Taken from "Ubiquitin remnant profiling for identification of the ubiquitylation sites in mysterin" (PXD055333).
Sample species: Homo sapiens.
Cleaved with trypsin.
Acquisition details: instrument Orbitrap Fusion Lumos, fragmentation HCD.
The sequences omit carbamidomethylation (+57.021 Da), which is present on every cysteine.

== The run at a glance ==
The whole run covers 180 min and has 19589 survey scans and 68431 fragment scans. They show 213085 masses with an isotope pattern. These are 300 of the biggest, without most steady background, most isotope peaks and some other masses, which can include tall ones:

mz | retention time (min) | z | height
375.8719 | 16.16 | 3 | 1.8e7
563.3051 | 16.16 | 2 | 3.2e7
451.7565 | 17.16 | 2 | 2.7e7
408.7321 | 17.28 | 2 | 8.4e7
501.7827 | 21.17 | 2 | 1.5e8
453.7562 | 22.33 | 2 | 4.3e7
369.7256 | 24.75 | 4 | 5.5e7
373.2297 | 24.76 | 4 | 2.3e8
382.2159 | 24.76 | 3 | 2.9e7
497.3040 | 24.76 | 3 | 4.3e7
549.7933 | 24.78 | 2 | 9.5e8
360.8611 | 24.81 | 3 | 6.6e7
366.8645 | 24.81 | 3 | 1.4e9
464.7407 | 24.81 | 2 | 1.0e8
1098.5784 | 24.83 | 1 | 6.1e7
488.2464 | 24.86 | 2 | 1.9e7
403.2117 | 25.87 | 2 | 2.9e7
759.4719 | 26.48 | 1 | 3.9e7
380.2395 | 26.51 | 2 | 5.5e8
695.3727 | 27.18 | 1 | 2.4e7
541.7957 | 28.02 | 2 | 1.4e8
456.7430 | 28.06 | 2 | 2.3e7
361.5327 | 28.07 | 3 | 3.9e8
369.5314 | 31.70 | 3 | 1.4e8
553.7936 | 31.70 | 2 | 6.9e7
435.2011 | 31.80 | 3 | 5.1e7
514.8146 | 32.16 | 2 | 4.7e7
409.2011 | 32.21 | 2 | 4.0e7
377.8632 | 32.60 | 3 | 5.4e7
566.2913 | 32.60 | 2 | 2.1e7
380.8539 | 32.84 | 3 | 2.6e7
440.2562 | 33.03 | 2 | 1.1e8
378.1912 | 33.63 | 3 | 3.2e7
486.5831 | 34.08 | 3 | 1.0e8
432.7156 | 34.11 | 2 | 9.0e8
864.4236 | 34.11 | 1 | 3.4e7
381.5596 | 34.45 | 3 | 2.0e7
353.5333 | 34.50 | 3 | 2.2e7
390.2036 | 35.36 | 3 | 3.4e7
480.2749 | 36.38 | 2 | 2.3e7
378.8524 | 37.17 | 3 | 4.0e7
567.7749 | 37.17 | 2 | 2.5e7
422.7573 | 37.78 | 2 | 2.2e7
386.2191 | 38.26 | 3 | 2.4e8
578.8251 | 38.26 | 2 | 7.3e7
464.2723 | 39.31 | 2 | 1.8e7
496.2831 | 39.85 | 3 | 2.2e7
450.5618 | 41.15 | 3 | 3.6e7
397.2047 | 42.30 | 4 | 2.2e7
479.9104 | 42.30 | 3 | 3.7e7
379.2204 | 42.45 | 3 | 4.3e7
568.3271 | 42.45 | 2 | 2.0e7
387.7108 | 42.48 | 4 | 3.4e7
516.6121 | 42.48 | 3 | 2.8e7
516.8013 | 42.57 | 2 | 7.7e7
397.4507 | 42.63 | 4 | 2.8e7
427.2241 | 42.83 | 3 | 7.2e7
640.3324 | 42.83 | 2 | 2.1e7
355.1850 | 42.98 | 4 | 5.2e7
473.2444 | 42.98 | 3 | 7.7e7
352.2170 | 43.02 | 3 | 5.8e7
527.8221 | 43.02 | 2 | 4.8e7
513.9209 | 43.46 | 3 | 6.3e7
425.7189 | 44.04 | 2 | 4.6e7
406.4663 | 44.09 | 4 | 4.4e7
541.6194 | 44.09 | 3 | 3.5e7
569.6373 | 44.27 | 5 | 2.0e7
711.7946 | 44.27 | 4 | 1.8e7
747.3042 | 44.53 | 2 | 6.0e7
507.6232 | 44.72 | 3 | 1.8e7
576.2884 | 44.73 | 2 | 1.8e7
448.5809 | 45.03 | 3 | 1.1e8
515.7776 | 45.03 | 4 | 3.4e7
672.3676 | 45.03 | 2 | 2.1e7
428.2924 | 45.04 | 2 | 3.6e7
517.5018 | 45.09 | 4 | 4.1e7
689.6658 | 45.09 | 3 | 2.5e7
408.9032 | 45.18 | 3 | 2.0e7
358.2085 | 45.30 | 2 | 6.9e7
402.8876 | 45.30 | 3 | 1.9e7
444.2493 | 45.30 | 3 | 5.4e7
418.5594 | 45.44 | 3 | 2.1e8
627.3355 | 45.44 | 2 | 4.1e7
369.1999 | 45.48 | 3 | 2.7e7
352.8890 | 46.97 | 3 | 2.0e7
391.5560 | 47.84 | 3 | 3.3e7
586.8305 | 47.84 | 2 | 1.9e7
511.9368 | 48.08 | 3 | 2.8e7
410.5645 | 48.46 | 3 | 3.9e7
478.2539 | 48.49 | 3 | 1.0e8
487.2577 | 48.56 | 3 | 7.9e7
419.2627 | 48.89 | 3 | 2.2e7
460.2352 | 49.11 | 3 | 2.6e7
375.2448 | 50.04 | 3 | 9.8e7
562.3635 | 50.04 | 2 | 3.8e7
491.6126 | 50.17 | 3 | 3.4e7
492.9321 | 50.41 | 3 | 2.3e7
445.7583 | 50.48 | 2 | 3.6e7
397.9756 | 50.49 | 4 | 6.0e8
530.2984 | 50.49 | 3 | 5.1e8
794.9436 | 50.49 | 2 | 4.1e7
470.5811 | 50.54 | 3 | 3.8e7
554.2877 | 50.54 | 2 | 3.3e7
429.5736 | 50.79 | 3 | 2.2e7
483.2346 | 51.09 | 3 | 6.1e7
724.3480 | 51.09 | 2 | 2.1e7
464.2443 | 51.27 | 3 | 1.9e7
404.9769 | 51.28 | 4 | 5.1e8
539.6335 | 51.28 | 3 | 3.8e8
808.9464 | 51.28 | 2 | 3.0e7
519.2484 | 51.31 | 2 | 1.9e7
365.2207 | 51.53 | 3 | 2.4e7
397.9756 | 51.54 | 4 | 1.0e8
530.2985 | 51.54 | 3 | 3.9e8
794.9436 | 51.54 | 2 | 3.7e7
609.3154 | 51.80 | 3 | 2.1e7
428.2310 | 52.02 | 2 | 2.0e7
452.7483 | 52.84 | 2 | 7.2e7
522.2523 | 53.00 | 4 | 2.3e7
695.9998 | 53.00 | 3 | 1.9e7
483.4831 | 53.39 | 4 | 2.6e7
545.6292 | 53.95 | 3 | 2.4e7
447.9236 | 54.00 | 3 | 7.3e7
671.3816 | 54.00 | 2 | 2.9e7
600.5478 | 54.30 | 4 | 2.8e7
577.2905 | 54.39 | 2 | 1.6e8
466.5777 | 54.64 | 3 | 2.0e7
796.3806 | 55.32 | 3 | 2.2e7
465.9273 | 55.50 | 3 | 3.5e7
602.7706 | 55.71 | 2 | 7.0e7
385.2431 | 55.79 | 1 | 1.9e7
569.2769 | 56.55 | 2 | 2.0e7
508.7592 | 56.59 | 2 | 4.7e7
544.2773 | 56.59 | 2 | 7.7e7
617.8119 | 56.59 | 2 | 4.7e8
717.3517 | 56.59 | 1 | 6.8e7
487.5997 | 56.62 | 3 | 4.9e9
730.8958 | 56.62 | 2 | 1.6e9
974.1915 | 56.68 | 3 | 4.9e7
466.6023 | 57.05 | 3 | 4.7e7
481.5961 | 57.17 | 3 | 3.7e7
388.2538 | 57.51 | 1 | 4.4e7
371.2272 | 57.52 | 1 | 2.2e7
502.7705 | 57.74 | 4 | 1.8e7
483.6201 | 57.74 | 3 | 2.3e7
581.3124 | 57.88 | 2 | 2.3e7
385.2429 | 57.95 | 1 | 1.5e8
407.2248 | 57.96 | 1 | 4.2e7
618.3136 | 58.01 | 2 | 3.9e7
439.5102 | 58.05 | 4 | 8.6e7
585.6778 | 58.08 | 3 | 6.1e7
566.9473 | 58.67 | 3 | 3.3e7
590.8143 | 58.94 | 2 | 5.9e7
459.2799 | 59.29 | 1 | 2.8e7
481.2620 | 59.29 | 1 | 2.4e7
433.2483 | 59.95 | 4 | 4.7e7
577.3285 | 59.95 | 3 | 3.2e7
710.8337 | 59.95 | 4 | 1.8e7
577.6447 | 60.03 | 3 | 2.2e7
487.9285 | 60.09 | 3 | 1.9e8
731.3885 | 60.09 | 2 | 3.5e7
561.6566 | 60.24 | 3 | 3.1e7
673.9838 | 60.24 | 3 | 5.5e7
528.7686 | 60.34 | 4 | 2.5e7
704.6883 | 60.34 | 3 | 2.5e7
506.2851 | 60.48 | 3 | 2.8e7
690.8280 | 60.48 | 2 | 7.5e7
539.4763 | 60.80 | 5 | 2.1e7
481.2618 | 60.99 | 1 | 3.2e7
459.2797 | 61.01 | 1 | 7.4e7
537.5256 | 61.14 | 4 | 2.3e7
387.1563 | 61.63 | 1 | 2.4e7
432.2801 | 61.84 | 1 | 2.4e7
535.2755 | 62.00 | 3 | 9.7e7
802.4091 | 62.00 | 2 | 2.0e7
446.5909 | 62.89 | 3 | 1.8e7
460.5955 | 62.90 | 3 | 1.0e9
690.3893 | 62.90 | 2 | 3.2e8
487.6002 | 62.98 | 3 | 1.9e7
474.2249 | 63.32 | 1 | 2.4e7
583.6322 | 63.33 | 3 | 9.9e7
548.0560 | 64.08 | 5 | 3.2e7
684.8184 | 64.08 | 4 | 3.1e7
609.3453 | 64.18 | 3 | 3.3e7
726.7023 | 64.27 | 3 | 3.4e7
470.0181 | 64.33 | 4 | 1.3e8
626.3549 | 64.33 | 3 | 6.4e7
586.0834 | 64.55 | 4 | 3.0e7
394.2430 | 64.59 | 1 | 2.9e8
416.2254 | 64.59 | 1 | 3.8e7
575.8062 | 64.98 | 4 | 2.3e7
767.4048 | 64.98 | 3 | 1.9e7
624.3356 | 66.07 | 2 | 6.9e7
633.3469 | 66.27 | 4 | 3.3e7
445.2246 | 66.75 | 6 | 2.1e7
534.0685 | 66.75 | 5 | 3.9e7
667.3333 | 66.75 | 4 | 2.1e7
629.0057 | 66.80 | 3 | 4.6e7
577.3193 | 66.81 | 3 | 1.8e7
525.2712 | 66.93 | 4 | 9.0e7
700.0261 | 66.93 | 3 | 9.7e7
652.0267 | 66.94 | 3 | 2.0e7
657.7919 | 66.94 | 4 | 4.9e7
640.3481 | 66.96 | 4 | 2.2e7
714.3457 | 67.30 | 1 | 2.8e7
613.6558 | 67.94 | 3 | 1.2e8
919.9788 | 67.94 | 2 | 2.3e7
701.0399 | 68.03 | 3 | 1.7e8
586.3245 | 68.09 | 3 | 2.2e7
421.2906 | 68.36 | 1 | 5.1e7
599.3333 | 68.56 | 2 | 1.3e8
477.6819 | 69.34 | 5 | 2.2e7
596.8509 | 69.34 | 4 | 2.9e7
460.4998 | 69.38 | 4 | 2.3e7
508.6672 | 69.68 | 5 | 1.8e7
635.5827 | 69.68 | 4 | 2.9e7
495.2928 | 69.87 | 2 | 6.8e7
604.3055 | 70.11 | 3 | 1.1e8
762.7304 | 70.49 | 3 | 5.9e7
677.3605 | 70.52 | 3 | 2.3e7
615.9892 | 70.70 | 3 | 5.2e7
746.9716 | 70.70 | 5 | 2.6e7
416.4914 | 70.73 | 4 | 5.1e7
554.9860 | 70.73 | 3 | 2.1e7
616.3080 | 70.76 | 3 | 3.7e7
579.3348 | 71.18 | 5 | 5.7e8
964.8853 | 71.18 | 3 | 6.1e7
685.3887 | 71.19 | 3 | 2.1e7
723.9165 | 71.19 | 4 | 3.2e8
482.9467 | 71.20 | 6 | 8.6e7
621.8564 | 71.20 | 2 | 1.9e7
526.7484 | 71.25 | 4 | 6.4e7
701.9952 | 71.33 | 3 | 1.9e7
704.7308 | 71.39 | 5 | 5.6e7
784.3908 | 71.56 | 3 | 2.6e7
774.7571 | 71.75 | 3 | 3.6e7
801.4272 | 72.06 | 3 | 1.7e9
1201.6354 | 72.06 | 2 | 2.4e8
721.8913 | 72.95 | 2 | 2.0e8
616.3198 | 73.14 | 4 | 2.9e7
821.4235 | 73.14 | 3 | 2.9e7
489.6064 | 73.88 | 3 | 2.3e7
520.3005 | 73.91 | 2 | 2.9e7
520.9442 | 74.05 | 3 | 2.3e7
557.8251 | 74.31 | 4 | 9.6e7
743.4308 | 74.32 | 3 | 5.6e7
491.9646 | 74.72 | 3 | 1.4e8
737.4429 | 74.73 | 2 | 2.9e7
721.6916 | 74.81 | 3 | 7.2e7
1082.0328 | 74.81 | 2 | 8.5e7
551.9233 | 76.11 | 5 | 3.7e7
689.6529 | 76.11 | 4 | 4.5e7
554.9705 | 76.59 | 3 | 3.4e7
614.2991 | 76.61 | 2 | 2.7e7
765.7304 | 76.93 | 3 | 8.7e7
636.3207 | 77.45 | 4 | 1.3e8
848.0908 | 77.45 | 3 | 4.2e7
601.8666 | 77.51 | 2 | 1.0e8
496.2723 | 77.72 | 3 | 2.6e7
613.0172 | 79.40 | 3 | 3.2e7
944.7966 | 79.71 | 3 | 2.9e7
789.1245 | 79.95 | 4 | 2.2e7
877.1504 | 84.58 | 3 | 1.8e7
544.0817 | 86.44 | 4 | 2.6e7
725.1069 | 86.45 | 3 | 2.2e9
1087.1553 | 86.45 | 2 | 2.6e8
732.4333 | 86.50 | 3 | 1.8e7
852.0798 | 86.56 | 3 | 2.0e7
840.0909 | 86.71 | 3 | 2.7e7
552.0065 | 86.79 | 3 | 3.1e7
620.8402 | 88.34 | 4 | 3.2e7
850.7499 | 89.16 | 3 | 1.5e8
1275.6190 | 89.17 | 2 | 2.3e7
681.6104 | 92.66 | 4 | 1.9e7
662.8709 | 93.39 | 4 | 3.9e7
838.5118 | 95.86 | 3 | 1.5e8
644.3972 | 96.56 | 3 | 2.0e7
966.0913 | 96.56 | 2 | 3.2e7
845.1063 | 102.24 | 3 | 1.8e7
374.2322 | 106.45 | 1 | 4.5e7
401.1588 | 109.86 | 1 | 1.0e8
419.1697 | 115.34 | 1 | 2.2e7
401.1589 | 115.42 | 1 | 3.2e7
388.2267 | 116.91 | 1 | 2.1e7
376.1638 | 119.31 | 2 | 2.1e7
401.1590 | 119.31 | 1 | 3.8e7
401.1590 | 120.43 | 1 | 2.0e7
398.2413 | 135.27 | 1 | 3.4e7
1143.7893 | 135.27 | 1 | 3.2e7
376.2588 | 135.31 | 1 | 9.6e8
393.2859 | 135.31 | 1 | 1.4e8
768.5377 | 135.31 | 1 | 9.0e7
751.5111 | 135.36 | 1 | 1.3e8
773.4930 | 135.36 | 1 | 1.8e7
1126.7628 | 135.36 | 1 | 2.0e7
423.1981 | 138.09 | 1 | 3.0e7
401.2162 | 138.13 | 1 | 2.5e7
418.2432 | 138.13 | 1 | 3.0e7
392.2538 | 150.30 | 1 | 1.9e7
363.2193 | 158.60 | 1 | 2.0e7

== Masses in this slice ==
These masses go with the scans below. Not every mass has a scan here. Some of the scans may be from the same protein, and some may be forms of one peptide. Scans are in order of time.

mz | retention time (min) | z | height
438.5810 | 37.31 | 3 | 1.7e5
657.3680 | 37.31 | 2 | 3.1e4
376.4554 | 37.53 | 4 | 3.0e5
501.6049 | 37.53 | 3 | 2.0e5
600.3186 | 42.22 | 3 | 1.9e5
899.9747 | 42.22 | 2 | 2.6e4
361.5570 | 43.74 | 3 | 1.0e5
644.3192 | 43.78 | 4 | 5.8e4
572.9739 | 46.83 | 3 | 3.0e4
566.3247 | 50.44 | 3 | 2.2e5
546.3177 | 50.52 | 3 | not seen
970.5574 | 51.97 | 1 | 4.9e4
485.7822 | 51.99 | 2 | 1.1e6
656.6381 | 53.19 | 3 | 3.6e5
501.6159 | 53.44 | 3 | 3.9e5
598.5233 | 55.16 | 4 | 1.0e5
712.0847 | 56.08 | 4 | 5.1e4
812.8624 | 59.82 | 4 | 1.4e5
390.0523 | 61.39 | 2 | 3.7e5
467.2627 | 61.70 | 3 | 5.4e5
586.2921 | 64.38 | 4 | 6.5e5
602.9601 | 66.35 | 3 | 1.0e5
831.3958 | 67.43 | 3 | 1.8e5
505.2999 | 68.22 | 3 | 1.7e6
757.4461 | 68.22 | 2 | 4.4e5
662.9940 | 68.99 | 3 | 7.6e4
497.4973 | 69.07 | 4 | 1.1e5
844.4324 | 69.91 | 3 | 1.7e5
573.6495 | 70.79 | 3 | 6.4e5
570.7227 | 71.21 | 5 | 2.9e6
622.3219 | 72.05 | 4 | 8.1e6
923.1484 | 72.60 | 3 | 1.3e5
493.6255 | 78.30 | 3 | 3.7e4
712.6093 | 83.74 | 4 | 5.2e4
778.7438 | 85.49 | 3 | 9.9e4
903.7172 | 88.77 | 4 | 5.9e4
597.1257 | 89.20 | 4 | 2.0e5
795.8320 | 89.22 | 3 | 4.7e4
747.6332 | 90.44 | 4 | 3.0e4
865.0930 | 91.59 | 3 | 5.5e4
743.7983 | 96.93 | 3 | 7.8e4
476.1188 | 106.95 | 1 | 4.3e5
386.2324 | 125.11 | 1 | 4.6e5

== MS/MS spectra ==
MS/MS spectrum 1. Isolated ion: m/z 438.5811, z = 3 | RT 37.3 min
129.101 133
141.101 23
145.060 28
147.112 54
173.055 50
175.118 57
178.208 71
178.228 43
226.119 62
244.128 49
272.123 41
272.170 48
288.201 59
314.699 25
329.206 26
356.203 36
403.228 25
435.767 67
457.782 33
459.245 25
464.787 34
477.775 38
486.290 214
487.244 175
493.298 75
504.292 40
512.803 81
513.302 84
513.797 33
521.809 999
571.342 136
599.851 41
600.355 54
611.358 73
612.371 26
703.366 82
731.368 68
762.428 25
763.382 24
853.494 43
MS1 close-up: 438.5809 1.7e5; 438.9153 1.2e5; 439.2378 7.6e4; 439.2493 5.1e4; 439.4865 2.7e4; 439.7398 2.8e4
Marked peaks: 145.060 [a2], 173.055 [b2], 175.118 [y1], 244.128 [a3], 272.123 [b3], 272.170 [y2], 314.699 [y5²⁺], 435.767 [y6²⁺], 477.775 [y7-NH3²⁺], 486.290 [y7²⁺], 512.803 [y8-H2O²⁺], 513.302 [y8-NH3²⁺], 521.809 [y8²⁺], 571.342 [y9²⁺], 599.851 [y10²⁺], 600.355 [y10²⁺ isotope], 611.358 [y5-NH3], 853.494 [y6-NH3]
Rank 1: DGVATK(+114.04)SIRPR
Reliability: 99%
Other candidates: none close
From: Large neutral amino acids transporter small subunit 3 (SLC43A1, O75387)

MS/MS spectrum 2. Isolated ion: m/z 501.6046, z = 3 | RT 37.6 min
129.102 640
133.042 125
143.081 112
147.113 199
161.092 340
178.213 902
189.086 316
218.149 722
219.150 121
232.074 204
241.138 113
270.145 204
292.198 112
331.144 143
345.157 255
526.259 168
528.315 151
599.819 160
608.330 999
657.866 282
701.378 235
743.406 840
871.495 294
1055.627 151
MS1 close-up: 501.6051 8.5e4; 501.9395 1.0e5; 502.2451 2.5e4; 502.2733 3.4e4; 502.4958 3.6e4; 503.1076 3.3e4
Marked peaks: 129.102 [y1-H2O], 133.042 [Imm-C(cam)], 147.113 [y1], 161.092 [a2], 189.086 [b2], 218.149 [y2], 232.074 [internal CA], 270.145 [b3-H2O], 331.144 [internal VCA], 345.157 [internal CAL], 526.259 [internal PK(+114.04)AD], 528.315 [y9²⁺], 599.819 [y10-NH3²⁺], 608.330 [y10²⁺], 657.866 [y11²⁺], 701.378 [y12²⁺], 743.406 [y6], 871.495 [y7], 1055.627 [y9]
Rank 1: TSVCALKPK(+114.04)ADAK
Reliability: 99%
Other candidates: none close
From: Guanine nucleotide-binding protein subunit beta-like protein 1 (GNB1L, Q9BYB4)

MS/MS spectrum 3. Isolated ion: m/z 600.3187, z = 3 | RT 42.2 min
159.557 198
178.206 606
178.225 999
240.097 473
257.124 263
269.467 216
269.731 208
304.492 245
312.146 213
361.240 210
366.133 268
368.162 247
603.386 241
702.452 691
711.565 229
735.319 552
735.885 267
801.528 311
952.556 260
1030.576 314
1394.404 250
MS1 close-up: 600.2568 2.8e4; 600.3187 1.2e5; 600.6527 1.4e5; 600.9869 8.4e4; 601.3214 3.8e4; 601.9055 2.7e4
Marked peaks: 240.097 [b2-NH3], 257.124 [b2], 361.240 [y3], 368.162 [b3-NH3], 603.386 [y4], 702.452 [y5], 801.528 [y6], 1030.576 [y8]
Rank 1: QQQQQQNDVVK(+114.04)LTK
Reliability: 90%
Other candidates: none close
From: Ras-related protein Rab-35 (RAB35, Q15286)

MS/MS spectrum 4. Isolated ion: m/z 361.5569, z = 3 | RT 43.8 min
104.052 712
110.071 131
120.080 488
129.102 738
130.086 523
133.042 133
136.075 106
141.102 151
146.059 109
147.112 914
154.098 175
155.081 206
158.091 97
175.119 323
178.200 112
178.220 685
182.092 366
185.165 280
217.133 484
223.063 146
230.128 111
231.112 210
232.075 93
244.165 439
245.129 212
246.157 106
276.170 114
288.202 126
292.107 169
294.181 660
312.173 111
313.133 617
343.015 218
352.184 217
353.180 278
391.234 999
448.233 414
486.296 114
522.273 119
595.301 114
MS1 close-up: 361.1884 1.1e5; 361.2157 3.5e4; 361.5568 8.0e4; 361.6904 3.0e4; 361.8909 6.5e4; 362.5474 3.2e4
Marked peaks: none
Rank 1: unassigned

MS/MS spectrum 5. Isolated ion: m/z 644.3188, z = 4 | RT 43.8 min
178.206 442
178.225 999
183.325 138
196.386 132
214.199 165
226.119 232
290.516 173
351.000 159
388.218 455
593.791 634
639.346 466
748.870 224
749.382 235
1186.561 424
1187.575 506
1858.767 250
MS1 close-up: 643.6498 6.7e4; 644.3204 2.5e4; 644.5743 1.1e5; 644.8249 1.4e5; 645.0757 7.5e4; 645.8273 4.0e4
Marked peaks: none
Rank 1: no reliable match

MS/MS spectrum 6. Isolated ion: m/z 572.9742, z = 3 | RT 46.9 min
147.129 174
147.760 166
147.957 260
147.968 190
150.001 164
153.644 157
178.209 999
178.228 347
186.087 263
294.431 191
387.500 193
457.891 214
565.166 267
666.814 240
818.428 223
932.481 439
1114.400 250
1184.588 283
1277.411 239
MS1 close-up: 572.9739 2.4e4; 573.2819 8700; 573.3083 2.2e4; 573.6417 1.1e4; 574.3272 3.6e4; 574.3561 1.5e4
Marked peaks: 186.087 [b2], 818.428 [y8], 932.481 [y10]
Rank 1: NAMLIK(+114.04)GGNANATVTK
Reliability: 60%
Other candidates: none close
From: Ribosome production factor 2 homolog (RPF2, Q9H7B2), if the peptide is right

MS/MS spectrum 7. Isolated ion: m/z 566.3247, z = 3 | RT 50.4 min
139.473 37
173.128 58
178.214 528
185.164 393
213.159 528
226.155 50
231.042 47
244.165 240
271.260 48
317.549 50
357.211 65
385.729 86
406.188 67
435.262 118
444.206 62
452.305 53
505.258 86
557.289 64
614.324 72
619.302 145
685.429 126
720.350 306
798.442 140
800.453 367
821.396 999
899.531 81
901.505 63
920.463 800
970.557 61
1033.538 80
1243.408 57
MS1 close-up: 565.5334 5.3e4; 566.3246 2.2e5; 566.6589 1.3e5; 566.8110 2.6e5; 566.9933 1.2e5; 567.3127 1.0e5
Marked peaks: 226.155 [y2-H2O], 244.165 [y2], 357.211 [b3], 614.324 [b10²⁺], 685.429 [y6], 798.442 [b6], 800.453 [y7], 899.531 [y8], 970.557 [y9]
Rank 1: KIDQK(+114.04)AVDSQILPK
Reliability: 65%
Other candidates: K(+114.04)IDQKAVDSQILPK - 35%
The site of the modification is ambiguous.
From: Large ribosomal subunit protein eL6 (RPL6, Q02878)

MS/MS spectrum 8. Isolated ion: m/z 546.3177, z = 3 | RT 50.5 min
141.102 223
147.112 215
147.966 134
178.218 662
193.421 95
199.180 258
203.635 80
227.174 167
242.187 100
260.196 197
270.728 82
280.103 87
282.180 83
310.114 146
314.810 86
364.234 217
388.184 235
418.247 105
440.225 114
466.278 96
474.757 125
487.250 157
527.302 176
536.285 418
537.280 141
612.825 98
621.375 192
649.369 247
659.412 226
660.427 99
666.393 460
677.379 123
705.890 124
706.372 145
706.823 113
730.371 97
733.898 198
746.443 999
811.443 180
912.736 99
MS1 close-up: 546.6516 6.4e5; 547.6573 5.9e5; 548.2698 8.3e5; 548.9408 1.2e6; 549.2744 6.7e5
Marked peaks: 147.112 [y1], 199.180 [a2], 227.174 [b2], 242.187 [y2-H2O], 260.196 [y2], 310.114 [internal HGD], 364.234 [b3], 388.184 [internal SSNV], 536.285 [b5], 621.375 [a6], 649.369 [b6], 659.412 [y6], 705.890 [y12²⁺], 746.443 [y7]
Rank 1: LLHGDIK(+114.04)SSNVVIK
Reliability: 99%
Other candidates: none close
From: Lymphokine-activated killer T-cell-originated protein kinase (PBK, Q96KB5)

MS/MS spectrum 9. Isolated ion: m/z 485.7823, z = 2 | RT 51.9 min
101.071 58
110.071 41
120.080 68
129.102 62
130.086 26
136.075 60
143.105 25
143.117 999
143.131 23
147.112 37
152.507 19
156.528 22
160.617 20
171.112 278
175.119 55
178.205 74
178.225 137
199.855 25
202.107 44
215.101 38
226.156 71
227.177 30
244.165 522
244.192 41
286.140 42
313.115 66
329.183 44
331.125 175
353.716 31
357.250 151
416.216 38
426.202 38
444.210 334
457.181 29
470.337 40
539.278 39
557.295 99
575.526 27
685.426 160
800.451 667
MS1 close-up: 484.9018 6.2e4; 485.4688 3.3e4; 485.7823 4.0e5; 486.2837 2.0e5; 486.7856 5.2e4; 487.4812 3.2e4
Marked peaks: 101.071 [Imm-Q], 129.102 [y1-H2O], 130.086 [y1-NH3], 143.117 [a2], 147.112 [y1], 171.112 [b2], 215.101 [internal VD], 226.156 [y2-H2O], 227.177 [internal IL], 244.165 [y2], 286.140 [b3], 313.115 [internal DSQ-H2O], 329.183 [internal SQI], 331.125 [internal DSQ], 357.250 [y3], 444.210 [internal DSQI], 470.337 [y4], 685.426 [y6], 800.451 [y7]
Rank 1: AVDSQILPK
Reliability: 99%
Other candidates: none close
From: Large ribosomal subunit protein eL6 (RPL6, Q02878)

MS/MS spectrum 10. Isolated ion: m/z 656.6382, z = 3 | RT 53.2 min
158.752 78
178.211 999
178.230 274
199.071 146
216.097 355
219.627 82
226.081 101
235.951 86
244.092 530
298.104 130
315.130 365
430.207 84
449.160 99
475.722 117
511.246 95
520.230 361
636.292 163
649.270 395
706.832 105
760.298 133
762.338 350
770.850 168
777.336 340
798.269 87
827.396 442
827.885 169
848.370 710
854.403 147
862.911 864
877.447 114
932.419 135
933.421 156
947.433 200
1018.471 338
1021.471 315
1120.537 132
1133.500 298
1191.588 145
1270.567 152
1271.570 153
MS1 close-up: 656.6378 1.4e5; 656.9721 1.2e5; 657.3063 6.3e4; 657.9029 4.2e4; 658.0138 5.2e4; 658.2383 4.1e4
Marked peaks: 216.097 [a2], 226.081 [b2-H2O], 244.092 [b2], 298.104 [b3-NH3], 315.130 [b3], 475.722 [b9²⁺], 511.246 [b10²⁺], 520.230 [y4], 649.270 [y5], 706.832 [y13²⁺], 760.298 [y6-NH3], 762.338 [y14-NH3²⁺], 770.850 [y14²⁺], 777.336 [y6], 827.396 [y15²⁺], 848.370 [y7], 854.403 [y16-NH3²⁺], 862.911 [y16²⁺], 932.419 [b9-H2O], 933.421 [b9-NH3], 947.433 [y8], 1018.471 [y9], 1021.471 [b10], 1120.537 [b11], 1133.500 [y10], 1191.588 [b12], 1270.567 [y11], 1271.570 [y11 isotope]
Rank 1: NEAIQAAHDAVAQEGQCR
Reliability: 99%
Other candidates: none close
From: Ubiquitin carboxyl-terminal hydrolase isozyme L1 (UCHL1, P09936)

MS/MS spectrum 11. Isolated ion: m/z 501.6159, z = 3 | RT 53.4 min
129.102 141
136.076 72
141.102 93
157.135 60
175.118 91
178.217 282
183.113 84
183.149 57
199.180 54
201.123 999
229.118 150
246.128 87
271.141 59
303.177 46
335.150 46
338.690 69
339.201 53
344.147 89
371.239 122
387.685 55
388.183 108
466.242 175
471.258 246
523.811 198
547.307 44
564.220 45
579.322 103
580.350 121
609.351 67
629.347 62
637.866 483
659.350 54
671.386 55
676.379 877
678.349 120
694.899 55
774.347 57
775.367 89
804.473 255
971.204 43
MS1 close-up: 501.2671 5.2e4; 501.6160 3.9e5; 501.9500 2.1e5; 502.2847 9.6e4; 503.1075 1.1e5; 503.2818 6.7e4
Marked peaks: 136.076 [Imm-Y], 175.118 [y1], 201.123 [a2], 229.118 [b2], 303.177 [y2], 338.690 [y5²⁺], 344.147 [b3], 371.239 [internal K(+114.04)K], 466.242 [y3], 471.258 [internal DLK(+114.04)], 523.811 [y7²⁺], 579.322 [y4], 580.350 [y8²⁺], 629.347 [y9-NH3²⁺], 637.866 [y9²⁺], 659.350 [y5-NH3], 676.379 [y5], 804.473 [y6]
Rank 1: DLDLK(+114.04)KPIYQR
Reliability: 95%
Other candidates: none close
From: S-adenosylmethionine synthase isoform type-2 (MAT2A, P31153)

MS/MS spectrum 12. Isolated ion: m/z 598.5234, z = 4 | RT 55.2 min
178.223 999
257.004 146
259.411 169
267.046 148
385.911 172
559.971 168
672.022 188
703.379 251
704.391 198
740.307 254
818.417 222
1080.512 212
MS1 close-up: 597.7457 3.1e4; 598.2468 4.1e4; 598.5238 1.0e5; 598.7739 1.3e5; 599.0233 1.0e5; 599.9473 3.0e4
Marked peaks: 703.379 [y5], 740.307 [b6], 818.417 [y6], 1080.512 [y8]
Rank 1: IACHEEPVM(+15.99)DLDFDSQK(+114.04)AR
Reliability: 60%
Other candidates: none close
From: Guanine nucleotide-binding protein subunit beta-like protein 1 (GNB1L, Q9BYB4), if the peptide is right

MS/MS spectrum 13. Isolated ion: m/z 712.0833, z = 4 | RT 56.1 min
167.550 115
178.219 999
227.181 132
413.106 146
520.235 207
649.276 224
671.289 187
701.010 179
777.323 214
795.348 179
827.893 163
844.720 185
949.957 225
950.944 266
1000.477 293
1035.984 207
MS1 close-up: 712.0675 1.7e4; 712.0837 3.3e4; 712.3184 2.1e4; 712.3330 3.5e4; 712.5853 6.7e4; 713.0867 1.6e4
Marked peaks: 520.235 [y4], 649.276 [y5], 671.289 [y12²⁺], 777.323 [y6], 844.720 [y22³⁺], 949.957 [b16²⁺], 1000.477 [y9-H2O]
Rank 1: AK(+114.04)CFEKNEAIQAAHDAVAQEGQCR
Reliability: 45%
Other candidates: AKCFEK(+114.04)NEAIQAAHDAVAQEGQCR - 45%
The site of the modification is ambiguous.
From: Ubiquitin carboxyl-terminal hydrolase isozyme L1 (UCHL1, P09936)

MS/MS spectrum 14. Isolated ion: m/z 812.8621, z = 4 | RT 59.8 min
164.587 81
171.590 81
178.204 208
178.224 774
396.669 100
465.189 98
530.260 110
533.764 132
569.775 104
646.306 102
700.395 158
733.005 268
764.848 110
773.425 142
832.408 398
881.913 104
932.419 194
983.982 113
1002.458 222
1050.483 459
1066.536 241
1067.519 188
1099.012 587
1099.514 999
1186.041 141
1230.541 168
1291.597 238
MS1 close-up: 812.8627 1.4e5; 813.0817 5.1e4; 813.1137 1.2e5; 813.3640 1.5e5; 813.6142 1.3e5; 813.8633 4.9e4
Marked peaks: 530.260 [y4], 646.306 [y9²⁺], 733.005 [y17³⁺], 932.419 [y6], 1050.483 [y16²⁺], 1099.012 [y17²⁺], 1099.514 [y17²⁺ isotope], 1186.041 [y19²⁺], 1291.597 [y9]
Rank 1: CSDVSELSSSPPGPYHQEPYVCK(+114.04)PEER
Reliability: 60%
Other candidates: none close
From: 5'-AMP-activated protein kinase subunit beta-1 (PRKAB1, Q9Y478), if the peptide is right

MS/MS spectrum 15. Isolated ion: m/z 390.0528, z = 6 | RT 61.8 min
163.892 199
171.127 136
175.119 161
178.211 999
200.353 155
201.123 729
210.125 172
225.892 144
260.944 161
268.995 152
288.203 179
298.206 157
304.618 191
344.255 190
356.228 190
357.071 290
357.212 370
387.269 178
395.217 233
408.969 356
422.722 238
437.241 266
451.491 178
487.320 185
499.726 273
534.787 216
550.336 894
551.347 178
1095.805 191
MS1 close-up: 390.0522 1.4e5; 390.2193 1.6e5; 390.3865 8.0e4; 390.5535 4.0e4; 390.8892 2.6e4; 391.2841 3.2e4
Marked peaks: none
Rank 1: unidentified

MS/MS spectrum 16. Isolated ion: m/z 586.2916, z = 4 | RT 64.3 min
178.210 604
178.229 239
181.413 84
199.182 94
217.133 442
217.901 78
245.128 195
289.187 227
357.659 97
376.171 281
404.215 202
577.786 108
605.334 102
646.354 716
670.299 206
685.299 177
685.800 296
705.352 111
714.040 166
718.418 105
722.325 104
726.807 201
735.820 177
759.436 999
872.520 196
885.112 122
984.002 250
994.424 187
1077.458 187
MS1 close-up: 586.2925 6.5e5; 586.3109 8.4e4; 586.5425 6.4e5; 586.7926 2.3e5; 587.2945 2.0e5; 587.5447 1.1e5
Marked peaks: 217.133 [internal PF-CO], 245.128 [internal PF], 289.187 [y3], 376.171 [b3], 404.215 [y4], 646.354 [y5], 685.299 [b13²⁺], 705.352 [y19³⁺], 726.807 [b14-H2O²⁺], 735.820 [b14²⁺], 759.436 [y6], 872.520 [y7], 984.002 [y18²⁺]
Rank 1: MPFPVNHGASSEDTLLK(+114.04)DAAK
Reliability: 90%
Other candidates: none close
From: Ubiquitin carboxyl-terminal hydrolase isozyme L1 (UCHL1, P09936)

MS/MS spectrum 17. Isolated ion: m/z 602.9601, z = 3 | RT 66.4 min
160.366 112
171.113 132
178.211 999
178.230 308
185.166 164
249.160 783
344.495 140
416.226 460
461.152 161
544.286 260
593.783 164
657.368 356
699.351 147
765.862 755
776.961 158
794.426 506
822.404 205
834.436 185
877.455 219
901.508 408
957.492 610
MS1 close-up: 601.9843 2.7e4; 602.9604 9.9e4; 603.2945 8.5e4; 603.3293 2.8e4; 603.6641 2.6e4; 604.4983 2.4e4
Marked peaks: 249.160 [a2], 416.226 [y4], 461.152 [internal DEDT], 544.286 [y5], 657.368 [y6], 699.351 [y12-H2O²⁺], 765.862 [y13²⁺], 794.426 [y7], 822.404 [y14²⁺], 957.492 [y8]
Rank 1: YLDEDTIYHLQPSGR
Reliability: 99%
Other candidates: none close
From: S-adenosylmethionine synthase isoform type-2 (MAT2A, P31153)

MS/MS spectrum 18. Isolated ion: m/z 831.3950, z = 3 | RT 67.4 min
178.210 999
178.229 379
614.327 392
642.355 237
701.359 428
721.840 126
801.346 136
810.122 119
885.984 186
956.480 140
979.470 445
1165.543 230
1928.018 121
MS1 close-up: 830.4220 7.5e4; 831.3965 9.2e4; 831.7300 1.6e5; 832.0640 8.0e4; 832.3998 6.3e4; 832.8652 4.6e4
Marked peaks: 614.327 [y5], 642.355 [b5], 701.359 [y6], 721.840 [b13²⁺], 979.470 [y8], 1165.543 [y10]
Rank 1: LSQK(+114.04)APSLEDGSDAFMSPQDVR
Reliability: 90%
Other candidates: none close
From: Large neutral amino acids transporter small subunit 3 (SLC43A1, O75387)

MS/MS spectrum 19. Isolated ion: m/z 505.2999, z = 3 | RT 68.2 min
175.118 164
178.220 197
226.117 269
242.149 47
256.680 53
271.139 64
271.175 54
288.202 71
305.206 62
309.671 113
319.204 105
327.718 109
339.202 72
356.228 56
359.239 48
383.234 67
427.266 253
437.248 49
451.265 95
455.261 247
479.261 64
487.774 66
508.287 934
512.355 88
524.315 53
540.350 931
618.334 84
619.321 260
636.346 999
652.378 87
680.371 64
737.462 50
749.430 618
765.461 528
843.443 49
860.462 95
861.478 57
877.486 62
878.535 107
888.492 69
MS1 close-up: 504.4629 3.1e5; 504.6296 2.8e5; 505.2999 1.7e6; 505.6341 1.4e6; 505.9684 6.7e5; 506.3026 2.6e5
Marked peaks: 175.118 [y1], 226.117 [internal PQ], 242.149 [internal QL], 271.175 [y2-NH3], 288.202 [y2], 319.204 [b5²⁺], 339.202 [b2-NH3], 356.228 [b2], 383.234 [b6²⁺], 427.266 [b3], 451.265 [y3], 479.261 [y8-NH3²⁺], 487.774 [y8²⁺], 508.287 [y4], 512.355 [a4], 524.315 [internal K(+114.04)AIP], 540.350 [b4], 619.321 [y5-NH3], 636.346 [y5], 737.462 [a6], 749.430 [y6], 765.461 [b6], 860.462 [y7-NH3], 877.486 [y7], 878.535 [b7]
Rank 1: IK(+114.04)AIPQLQGYLR
Reliability: 99%
Other candidates: none close
From: Large ribosomal subunit protein eL6 (RPL6, Q02878)

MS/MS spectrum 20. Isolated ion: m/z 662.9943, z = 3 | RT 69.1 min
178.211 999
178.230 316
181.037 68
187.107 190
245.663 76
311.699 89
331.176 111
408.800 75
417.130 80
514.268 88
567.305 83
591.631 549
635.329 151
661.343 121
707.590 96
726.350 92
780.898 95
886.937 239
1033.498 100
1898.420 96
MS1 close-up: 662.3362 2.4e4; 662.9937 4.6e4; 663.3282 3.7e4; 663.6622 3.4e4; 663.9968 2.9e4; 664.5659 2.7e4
Marked peaks: 187.107 [a2], 331.176 [y5²⁺], 514.268 [y4], 591.631 [y14³⁺], 661.343 [y5], 780.898 [y12²⁺], 886.937 [y14²⁺], 1033.498 [y9]
Rank 1: DVPDWK(+114.04)VGESVFHTTR
Reliability: 90%
Other candidates: none close
From: NADH dehydrogenase [ubiquinone] 1 alpha subcomplex subunit 13 (NDUFA13, Q9P0J0)

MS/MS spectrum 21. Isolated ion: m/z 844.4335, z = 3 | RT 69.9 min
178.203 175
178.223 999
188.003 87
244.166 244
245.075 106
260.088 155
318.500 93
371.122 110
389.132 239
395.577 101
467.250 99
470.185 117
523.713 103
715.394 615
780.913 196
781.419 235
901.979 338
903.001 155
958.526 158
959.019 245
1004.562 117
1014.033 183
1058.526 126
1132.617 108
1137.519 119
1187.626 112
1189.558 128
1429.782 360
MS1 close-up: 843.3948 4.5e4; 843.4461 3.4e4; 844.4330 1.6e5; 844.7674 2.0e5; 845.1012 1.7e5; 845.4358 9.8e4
Marked peaks: 244.166 [y2], 245.075 [internal DE], 260.088 [b3], 371.122 [b4-H2O], 389.132 [b4], 470.185 [b5-H2O], 715.394 [y12²⁺], 780.913 [y13²⁺], 781.419 [y13²⁺ isotope], 901.979 [y15²⁺], 958.526 [y16²⁺], 1014.033 [y17-NH3²⁺], 1429.782 [y12]
Rank 1: GSDEVQILEMPSK(+114.04)TSVCALKPK
Reliability: 45%
Other candidates: GSDEVQILEMPSKTSVCALK(+114.04)PK - 45%
The site of the modification is ambiguous.
From: Guanine nucleotide-binding protein subunit beta-like protein 1 (GNB1L, Q9BYB4)

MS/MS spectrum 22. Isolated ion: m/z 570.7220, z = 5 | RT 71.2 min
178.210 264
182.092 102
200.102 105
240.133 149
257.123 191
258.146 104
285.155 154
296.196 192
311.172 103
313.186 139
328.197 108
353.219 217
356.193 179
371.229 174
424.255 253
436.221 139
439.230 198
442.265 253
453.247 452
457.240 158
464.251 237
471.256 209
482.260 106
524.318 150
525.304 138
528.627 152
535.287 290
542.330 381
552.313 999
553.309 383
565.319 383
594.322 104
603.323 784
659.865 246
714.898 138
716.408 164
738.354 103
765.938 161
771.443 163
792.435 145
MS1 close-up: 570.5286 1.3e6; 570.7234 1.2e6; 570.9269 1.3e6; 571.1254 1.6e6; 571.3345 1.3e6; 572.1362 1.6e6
Marked peaks: none
Rank 1: none found

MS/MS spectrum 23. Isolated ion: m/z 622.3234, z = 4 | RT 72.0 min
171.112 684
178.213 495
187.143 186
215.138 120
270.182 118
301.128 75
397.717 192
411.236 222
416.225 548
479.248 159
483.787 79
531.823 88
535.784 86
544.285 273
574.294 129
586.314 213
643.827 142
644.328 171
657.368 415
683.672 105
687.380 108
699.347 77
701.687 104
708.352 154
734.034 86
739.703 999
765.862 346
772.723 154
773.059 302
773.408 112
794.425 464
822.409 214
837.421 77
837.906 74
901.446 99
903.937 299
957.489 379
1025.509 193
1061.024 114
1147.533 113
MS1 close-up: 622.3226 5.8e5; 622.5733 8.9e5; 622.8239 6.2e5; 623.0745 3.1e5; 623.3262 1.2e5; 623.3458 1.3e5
Compared with scan 17, the neutral mass is about 679.41 Da heavier. Shared peaks include that scan's y4, y5, y6, y7, y8, y13²⁺ and y14²⁺.
Marked peaks: 171.112 [b2], 187.143 [internal TI-CO], 215.138 [internal TI], 270.182 [b3], 301.128 [internal YH], 397.717 [y7²⁺], 411.236 [internal PAK(+114.04)], 416.225 [y4], 479.248 [y8²⁺], 544.285 [y5], 574.294 [internal PAK(+114.04)Y], 586.314 [y10²⁺], 643.827 [y11²⁺], 644.328 [y11²⁺ isotope], 657.368 [y6], 683.672 [y16³⁺], 687.380 [internal PAK(+114.04)YL], 699.347 [y12-H2O²⁺], 708.352 [y12²⁺], 739.703 [y18³⁺], 765.862 [y13²⁺], 772.723 [y19³⁺], 773.059 [y19³⁺ isotope], 794.425 [y7], 822.409 [y14²⁺], 903.937 [y15²⁺], 957.489 [y8]
Rank 1: AVVPAK(+114.04)YLDEDTIYHLQPSGR
Reliability: 99%
Other candidates: none close
From: S-adenosylmethionine synthase isoform type-2 (MAT2A, P31153)

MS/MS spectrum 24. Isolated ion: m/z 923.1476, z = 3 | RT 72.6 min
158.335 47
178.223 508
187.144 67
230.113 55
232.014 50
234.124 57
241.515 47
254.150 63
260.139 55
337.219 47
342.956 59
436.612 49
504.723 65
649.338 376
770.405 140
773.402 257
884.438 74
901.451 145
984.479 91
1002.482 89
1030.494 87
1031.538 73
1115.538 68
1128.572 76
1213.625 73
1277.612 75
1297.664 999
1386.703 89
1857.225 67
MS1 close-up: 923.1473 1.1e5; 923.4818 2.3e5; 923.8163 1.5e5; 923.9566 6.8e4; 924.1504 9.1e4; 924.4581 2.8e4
Marked peaks: 187.144 [a2], 230.113 [internal TGA], 254.150 [b3-H2O], 649.338 [y12²⁺], 770.405 [y13²⁺], 773.402 [y7], 884.438 [y8-NH3], 901.451 [y8], 1002.482 [b12], 1030.494 [y9], 1115.538 [b13], 1297.664 [y12]
Rank 1: LTGAGGGGCGITLLK(+114.04)PGLEQPEVEATK
Reliability: 90%
Other candidates: none close
From: Mevalonate kinase (MVK, Q03426)

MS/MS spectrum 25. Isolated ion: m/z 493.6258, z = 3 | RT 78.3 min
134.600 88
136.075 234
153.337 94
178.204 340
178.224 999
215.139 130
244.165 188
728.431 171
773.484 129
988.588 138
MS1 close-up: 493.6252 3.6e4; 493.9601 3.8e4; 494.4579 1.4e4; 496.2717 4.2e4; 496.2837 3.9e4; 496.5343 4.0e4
Marked peaks: 136.075 [Imm-Y], 244.165 [y2], 728.431 [y5], 988.588 [y7]
Rank 1: YITLFIEK(+114.04)LPK
Reliability: 90%
Other candidates: none close
From: STAM-binding protein (STAMBP, O95630)

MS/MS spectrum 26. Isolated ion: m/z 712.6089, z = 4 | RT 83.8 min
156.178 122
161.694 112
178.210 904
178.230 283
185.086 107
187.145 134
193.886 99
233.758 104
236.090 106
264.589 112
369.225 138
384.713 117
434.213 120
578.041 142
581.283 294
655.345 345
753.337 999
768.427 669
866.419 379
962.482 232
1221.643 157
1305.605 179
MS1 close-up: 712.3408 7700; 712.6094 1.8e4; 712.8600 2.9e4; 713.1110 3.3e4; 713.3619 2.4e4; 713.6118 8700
Marked peaks: 384.713 [b7²⁺], 434.213 [y4], 581.283 [y5], 655.345 [b6], 753.337 [y7], 768.427 [b7], 866.419 [y8], 1221.643 [y10]
Rank 1: DLKPSNLLVNENCELK(+114.04)IGDFGMAR
Reliability: 90%
Other candidates: none close
From: Mitogen-activated protein kinase 7 (MAPK7, Q13164)

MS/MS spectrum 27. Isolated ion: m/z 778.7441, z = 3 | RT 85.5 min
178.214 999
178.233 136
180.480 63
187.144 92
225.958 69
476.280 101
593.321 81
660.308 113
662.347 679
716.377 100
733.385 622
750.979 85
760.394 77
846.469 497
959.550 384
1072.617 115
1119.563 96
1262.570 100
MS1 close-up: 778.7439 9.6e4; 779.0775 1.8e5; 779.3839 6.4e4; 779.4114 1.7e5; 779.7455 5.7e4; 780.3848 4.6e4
Marked peaks: 476.280 [y4], 660.308 [b6], 662.347 [y6], 733.385 [y7], 846.469 [y8], 959.550 [y9], 1072.617 [y10], 1262.570 [b11]
Rank 1: VACETVAK(+114.04)TGMILLAGEITSR
Reliability: 90%
Other candidates: none close
From: S-adenosylmethionine synthase isoform type-2 (MAT2A, P31153)

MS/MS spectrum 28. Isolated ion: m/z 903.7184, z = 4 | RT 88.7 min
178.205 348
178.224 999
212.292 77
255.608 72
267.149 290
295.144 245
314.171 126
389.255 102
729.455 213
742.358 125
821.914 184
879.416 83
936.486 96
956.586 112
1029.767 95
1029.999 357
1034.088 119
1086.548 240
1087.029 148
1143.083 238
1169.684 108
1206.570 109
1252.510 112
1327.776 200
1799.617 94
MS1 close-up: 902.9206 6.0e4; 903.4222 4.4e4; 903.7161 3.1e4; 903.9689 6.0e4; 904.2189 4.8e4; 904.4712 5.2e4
Marked peaks: 267.149 [a2], 295.144 [b2], 389.255 [y2], 729.455 [y5], 956.586 [y7], 1169.684 [y9], 1327.776 [y11]
Rank 1: FFVDGQWTHDPSEPIVTSQLGTVNNIIQVK(+114.04)K
Reliability: 60%
Other candidates: none close
From: 5'-AMP-activated protein kinase subunit beta-1 (PRKAB1, Q9Y478), if the peptide is right

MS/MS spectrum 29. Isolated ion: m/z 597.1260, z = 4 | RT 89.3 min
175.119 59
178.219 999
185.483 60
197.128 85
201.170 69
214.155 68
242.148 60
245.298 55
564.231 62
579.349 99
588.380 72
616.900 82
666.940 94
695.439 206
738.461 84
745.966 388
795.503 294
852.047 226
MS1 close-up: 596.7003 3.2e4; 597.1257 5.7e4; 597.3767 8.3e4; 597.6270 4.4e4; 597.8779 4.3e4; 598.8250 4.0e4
Marked peaks: 175.119 [y1], 197.128 [internal VP], 214.155 [a2], 242.148 [b2], 666.940 [y11²⁺], 695.439 [y12²⁺], 745.966 [y13²⁺], 795.503 [y14²⁺], 852.047 [y15²⁺]
Rank 1: QLASGLLLVTGPLVLNRVPLRR
Reliability: 90%
Other candidates: none close
From: Large ribosomal subunit protein eL6 (RPL6, Q02878)

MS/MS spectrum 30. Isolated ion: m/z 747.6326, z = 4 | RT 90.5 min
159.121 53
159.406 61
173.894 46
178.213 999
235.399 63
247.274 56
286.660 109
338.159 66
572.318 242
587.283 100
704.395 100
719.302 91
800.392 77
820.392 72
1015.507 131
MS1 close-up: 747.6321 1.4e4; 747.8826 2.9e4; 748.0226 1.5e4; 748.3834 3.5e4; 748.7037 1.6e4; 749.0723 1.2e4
Marked peaks: 286.660 [y6²⁺], 572.318 [y6], 1015.507 [y10]
Rank 1: FFQELPGSDPVFK(+114.04)AVPVPNMTPSGVGR
Reliability: 60%
Other candidates: none close
From: Pyridoxal-dependent decarboxylase domain-containing protein 1 (PDXDC1, Q6P996), if the peptide is right

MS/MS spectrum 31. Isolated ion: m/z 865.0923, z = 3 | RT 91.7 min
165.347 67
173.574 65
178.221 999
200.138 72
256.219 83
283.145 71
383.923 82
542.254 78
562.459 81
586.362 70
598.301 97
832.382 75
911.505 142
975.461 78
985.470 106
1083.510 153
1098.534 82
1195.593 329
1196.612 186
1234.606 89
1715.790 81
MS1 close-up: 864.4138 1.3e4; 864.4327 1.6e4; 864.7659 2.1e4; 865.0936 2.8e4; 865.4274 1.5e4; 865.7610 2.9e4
Marked peaks: 200.138 [a2], 542.254 [b9²⁺], 598.301 [y9²⁺], 985.470 [y7], 1083.510 [b9], 1098.534 [y8], 1195.593 [y9]
Rank 1: NLHSPEYLEMALPLFCK(+114.04)AMSK
Reliability: 55%
Other candidates: none close
From: Ubiquitin-protein ligase E3A (UBE3A, Q05086), if the peptide is right

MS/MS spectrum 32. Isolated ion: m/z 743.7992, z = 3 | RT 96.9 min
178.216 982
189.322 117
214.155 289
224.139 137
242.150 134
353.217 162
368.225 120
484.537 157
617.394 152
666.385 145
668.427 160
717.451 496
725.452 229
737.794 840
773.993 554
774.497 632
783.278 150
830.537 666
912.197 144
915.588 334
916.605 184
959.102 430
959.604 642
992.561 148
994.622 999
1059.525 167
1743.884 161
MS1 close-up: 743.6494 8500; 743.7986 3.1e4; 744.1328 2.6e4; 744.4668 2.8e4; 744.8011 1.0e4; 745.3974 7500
Against scan 29, this peptide measures about 156.10 Da lighter. The peaks in common include that scan's b2. Moved by the same mass, divided by the ion's charge: that scan's y12²⁺ to 617.394 (y11²⁺ here), y14²⁺ to 717.451 (y13²⁺ here), y15²⁺ to 773.993 (y14²⁺ here).
Marked peaks: 214.155 [a2], 224.139 [b2-H2O], 242.150 [b2], 368.225 [y3-NH3], 617.394 [y11²⁺], 666.385 [b7-NH3], 717.451 [y13²⁺], 737.794 [precursor-H2O³⁺], 773.993 [y14²⁺], 774.497 [y14²⁺ isotope], 830.537 [y15²⁺], 915.588 [y17²⁺], 959.102 [y18²⁺], 959.604 [y18²⁺ isotope], 994.622 [y19²⁺]
Rank 1: QLASGLLLVTGPLVLNRVPLR
Reliability: 90%
Other candidates: none close
From: Large ribosomal subunit protein eL6 (RPL6, Q02878)

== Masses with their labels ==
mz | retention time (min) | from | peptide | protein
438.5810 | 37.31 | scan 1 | DGVATK(+114.04)SIRPR | SLC43A1
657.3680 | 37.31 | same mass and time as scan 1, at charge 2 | DGVATK(+114.04)SIRPR | SLC43A1
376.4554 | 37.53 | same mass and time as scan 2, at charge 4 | TSVCALKPK(+114.04)ADAK | GNB1L
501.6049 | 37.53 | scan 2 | TSVCALKPK(+114.04)ADAK | GNB1L
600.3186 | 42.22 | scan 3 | QQQQQQNDVVK(+114.04)LTK | RAB35
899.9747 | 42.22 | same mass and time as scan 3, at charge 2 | QQQQQQNDVVK(+114.04)LTK | RAB35
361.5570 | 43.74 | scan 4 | unlabelled | -
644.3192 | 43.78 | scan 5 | unlabelled | -
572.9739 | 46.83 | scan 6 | NAMLIK(+114.04)GGNANATVTK (uncertain) | RPF2, if the peptide is right
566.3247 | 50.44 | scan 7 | KIDQK(+114.04)AVDSQILPK (site uncertain) | RPL6
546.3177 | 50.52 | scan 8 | LLHGDIK(+114.04)SSNVVIK | PBK
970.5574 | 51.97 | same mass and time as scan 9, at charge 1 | AVDSQILPK | RPL6
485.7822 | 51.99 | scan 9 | AVDSQILPK | RPL6
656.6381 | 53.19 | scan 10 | NEAIQAAHDAVAQEGQCR | UCHL1
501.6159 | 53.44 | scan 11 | DLDLK(+114.04)KPIYQR | MAT2A
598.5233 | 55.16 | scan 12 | IACHEEPVM(+15.99)DLDFDSQK(+114.04)AR (uncertain) | GNB1L, if the peptide is right
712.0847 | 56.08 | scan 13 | AK(+114.04)CFEKNEAIQAAHDAVAQEGQCR (site uncertain) | UCHL1
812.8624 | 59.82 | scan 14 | CSDVSELSSSPPGPYHQEPYVCK(+114.04)PEER (uncertain) | PRKAB1, if the peptide is right
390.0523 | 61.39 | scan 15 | unlabelled | -
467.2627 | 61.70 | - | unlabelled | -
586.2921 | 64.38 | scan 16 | MPFPVNHGASSEDTLLK(+114.04)DAAK | UCHL1
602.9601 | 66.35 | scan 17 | YLDEDTIYHLQPSGR | MAT2A
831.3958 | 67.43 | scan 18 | LSQK(+114.04)APSLEDGSDAFMSPQDVR | SLC43A1
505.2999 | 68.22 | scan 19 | IK(+114.04)AIPQLQGYLR | RPL6
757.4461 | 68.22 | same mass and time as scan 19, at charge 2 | IK(+114.04)AIPQLQGYLR | RPL6
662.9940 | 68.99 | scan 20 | DVPDWK(+114.04)VGESVFHTTR | NDUFA13
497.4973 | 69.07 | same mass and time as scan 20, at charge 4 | DVPDWK(+114.04)VGESVFHTTR | NDUFA13
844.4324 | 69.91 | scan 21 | GSDEVQILEMPSK(+114.04)TSVCALKPK (site uncertain) | GNB1L
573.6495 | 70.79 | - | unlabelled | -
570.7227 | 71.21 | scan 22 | unlabelled | -
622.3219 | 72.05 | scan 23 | AVVPAK(+114.04)YLDEDTIYHLQPSGR | MAT2A
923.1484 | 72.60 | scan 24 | LTGAGGGGCGITLLK(+114.04)PGLEQPEVEATK | MVK
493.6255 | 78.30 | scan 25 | YITLFIEK(+114.04)LPK | STAMBP
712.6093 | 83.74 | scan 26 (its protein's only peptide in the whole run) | DLKPSNLLVNENCELK(+114.04)IGDFGMAR | MAPK7 (rests on one peptide)
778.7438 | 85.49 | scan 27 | VACETVAK(+114.04)TGMILLAGEITSR | MAT2A
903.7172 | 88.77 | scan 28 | FFVDGQWTHDPSEPIVTSQLGTVNNIIQVK(+114.04)K (uncertain) | PRKAB1, if the peptide is right
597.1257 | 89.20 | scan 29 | QLASGLLLVTGPLVLNRVPLRR | RPL6
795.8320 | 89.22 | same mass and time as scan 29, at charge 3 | QLASGLLLVTGPLVLNRVPLRR | RPL6
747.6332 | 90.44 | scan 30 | FFQELPGSDPVFK(+114.04)AVPVPNMTPSGVGR (uncertain) | PDXDC1, if the peptide is right
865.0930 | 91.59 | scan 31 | NLHSPEYLEMALPLFCK(+114.04)AMSK (uncertain) | UBE3A, if the peptide is right
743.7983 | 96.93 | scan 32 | QLASGLLLVTGPLVLNRVPLR | RPL6
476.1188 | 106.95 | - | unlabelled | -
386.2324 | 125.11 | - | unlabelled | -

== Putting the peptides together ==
- Scans 1 and 18: 2 peptides of Large neutral amino acids transporter small subunit 3 (SLC43A1, O75387). These scans cover residues 261-282 and 399-409 of its 559 residues.
- Scans 2 and 21: 2 peptides of Guanine nucleotide-binding protein subunit beta-like protein 1 (GNB1L, Q9BYB4). These scans cover residues 136-161 of its 327 residues. Scan 12 may belong here too.
- Scans 7, 9, 19, 29 and 32: 5 peptides of Large ribosomal subunit protein eL6 (RPL6, Q02878). These scans cover residues 167-188 and 247-272 of its 288 residues.
- Scans 10, 13 and 16: 3 peptides of Ubiquitin carboxyl-terminal hydrolase isozyme L1 (UCHL1, P09936). These scans cover residues 130-153 and 179-199 of its 223 residues.
- Scans 11, 17, 23 and 27: 4 peptides of S-adenosylmethionine synthase isoform type-2 (MAT2A, P31153). These scans cover residues 54-74, 229-249 and 363-373 of its 395 residues.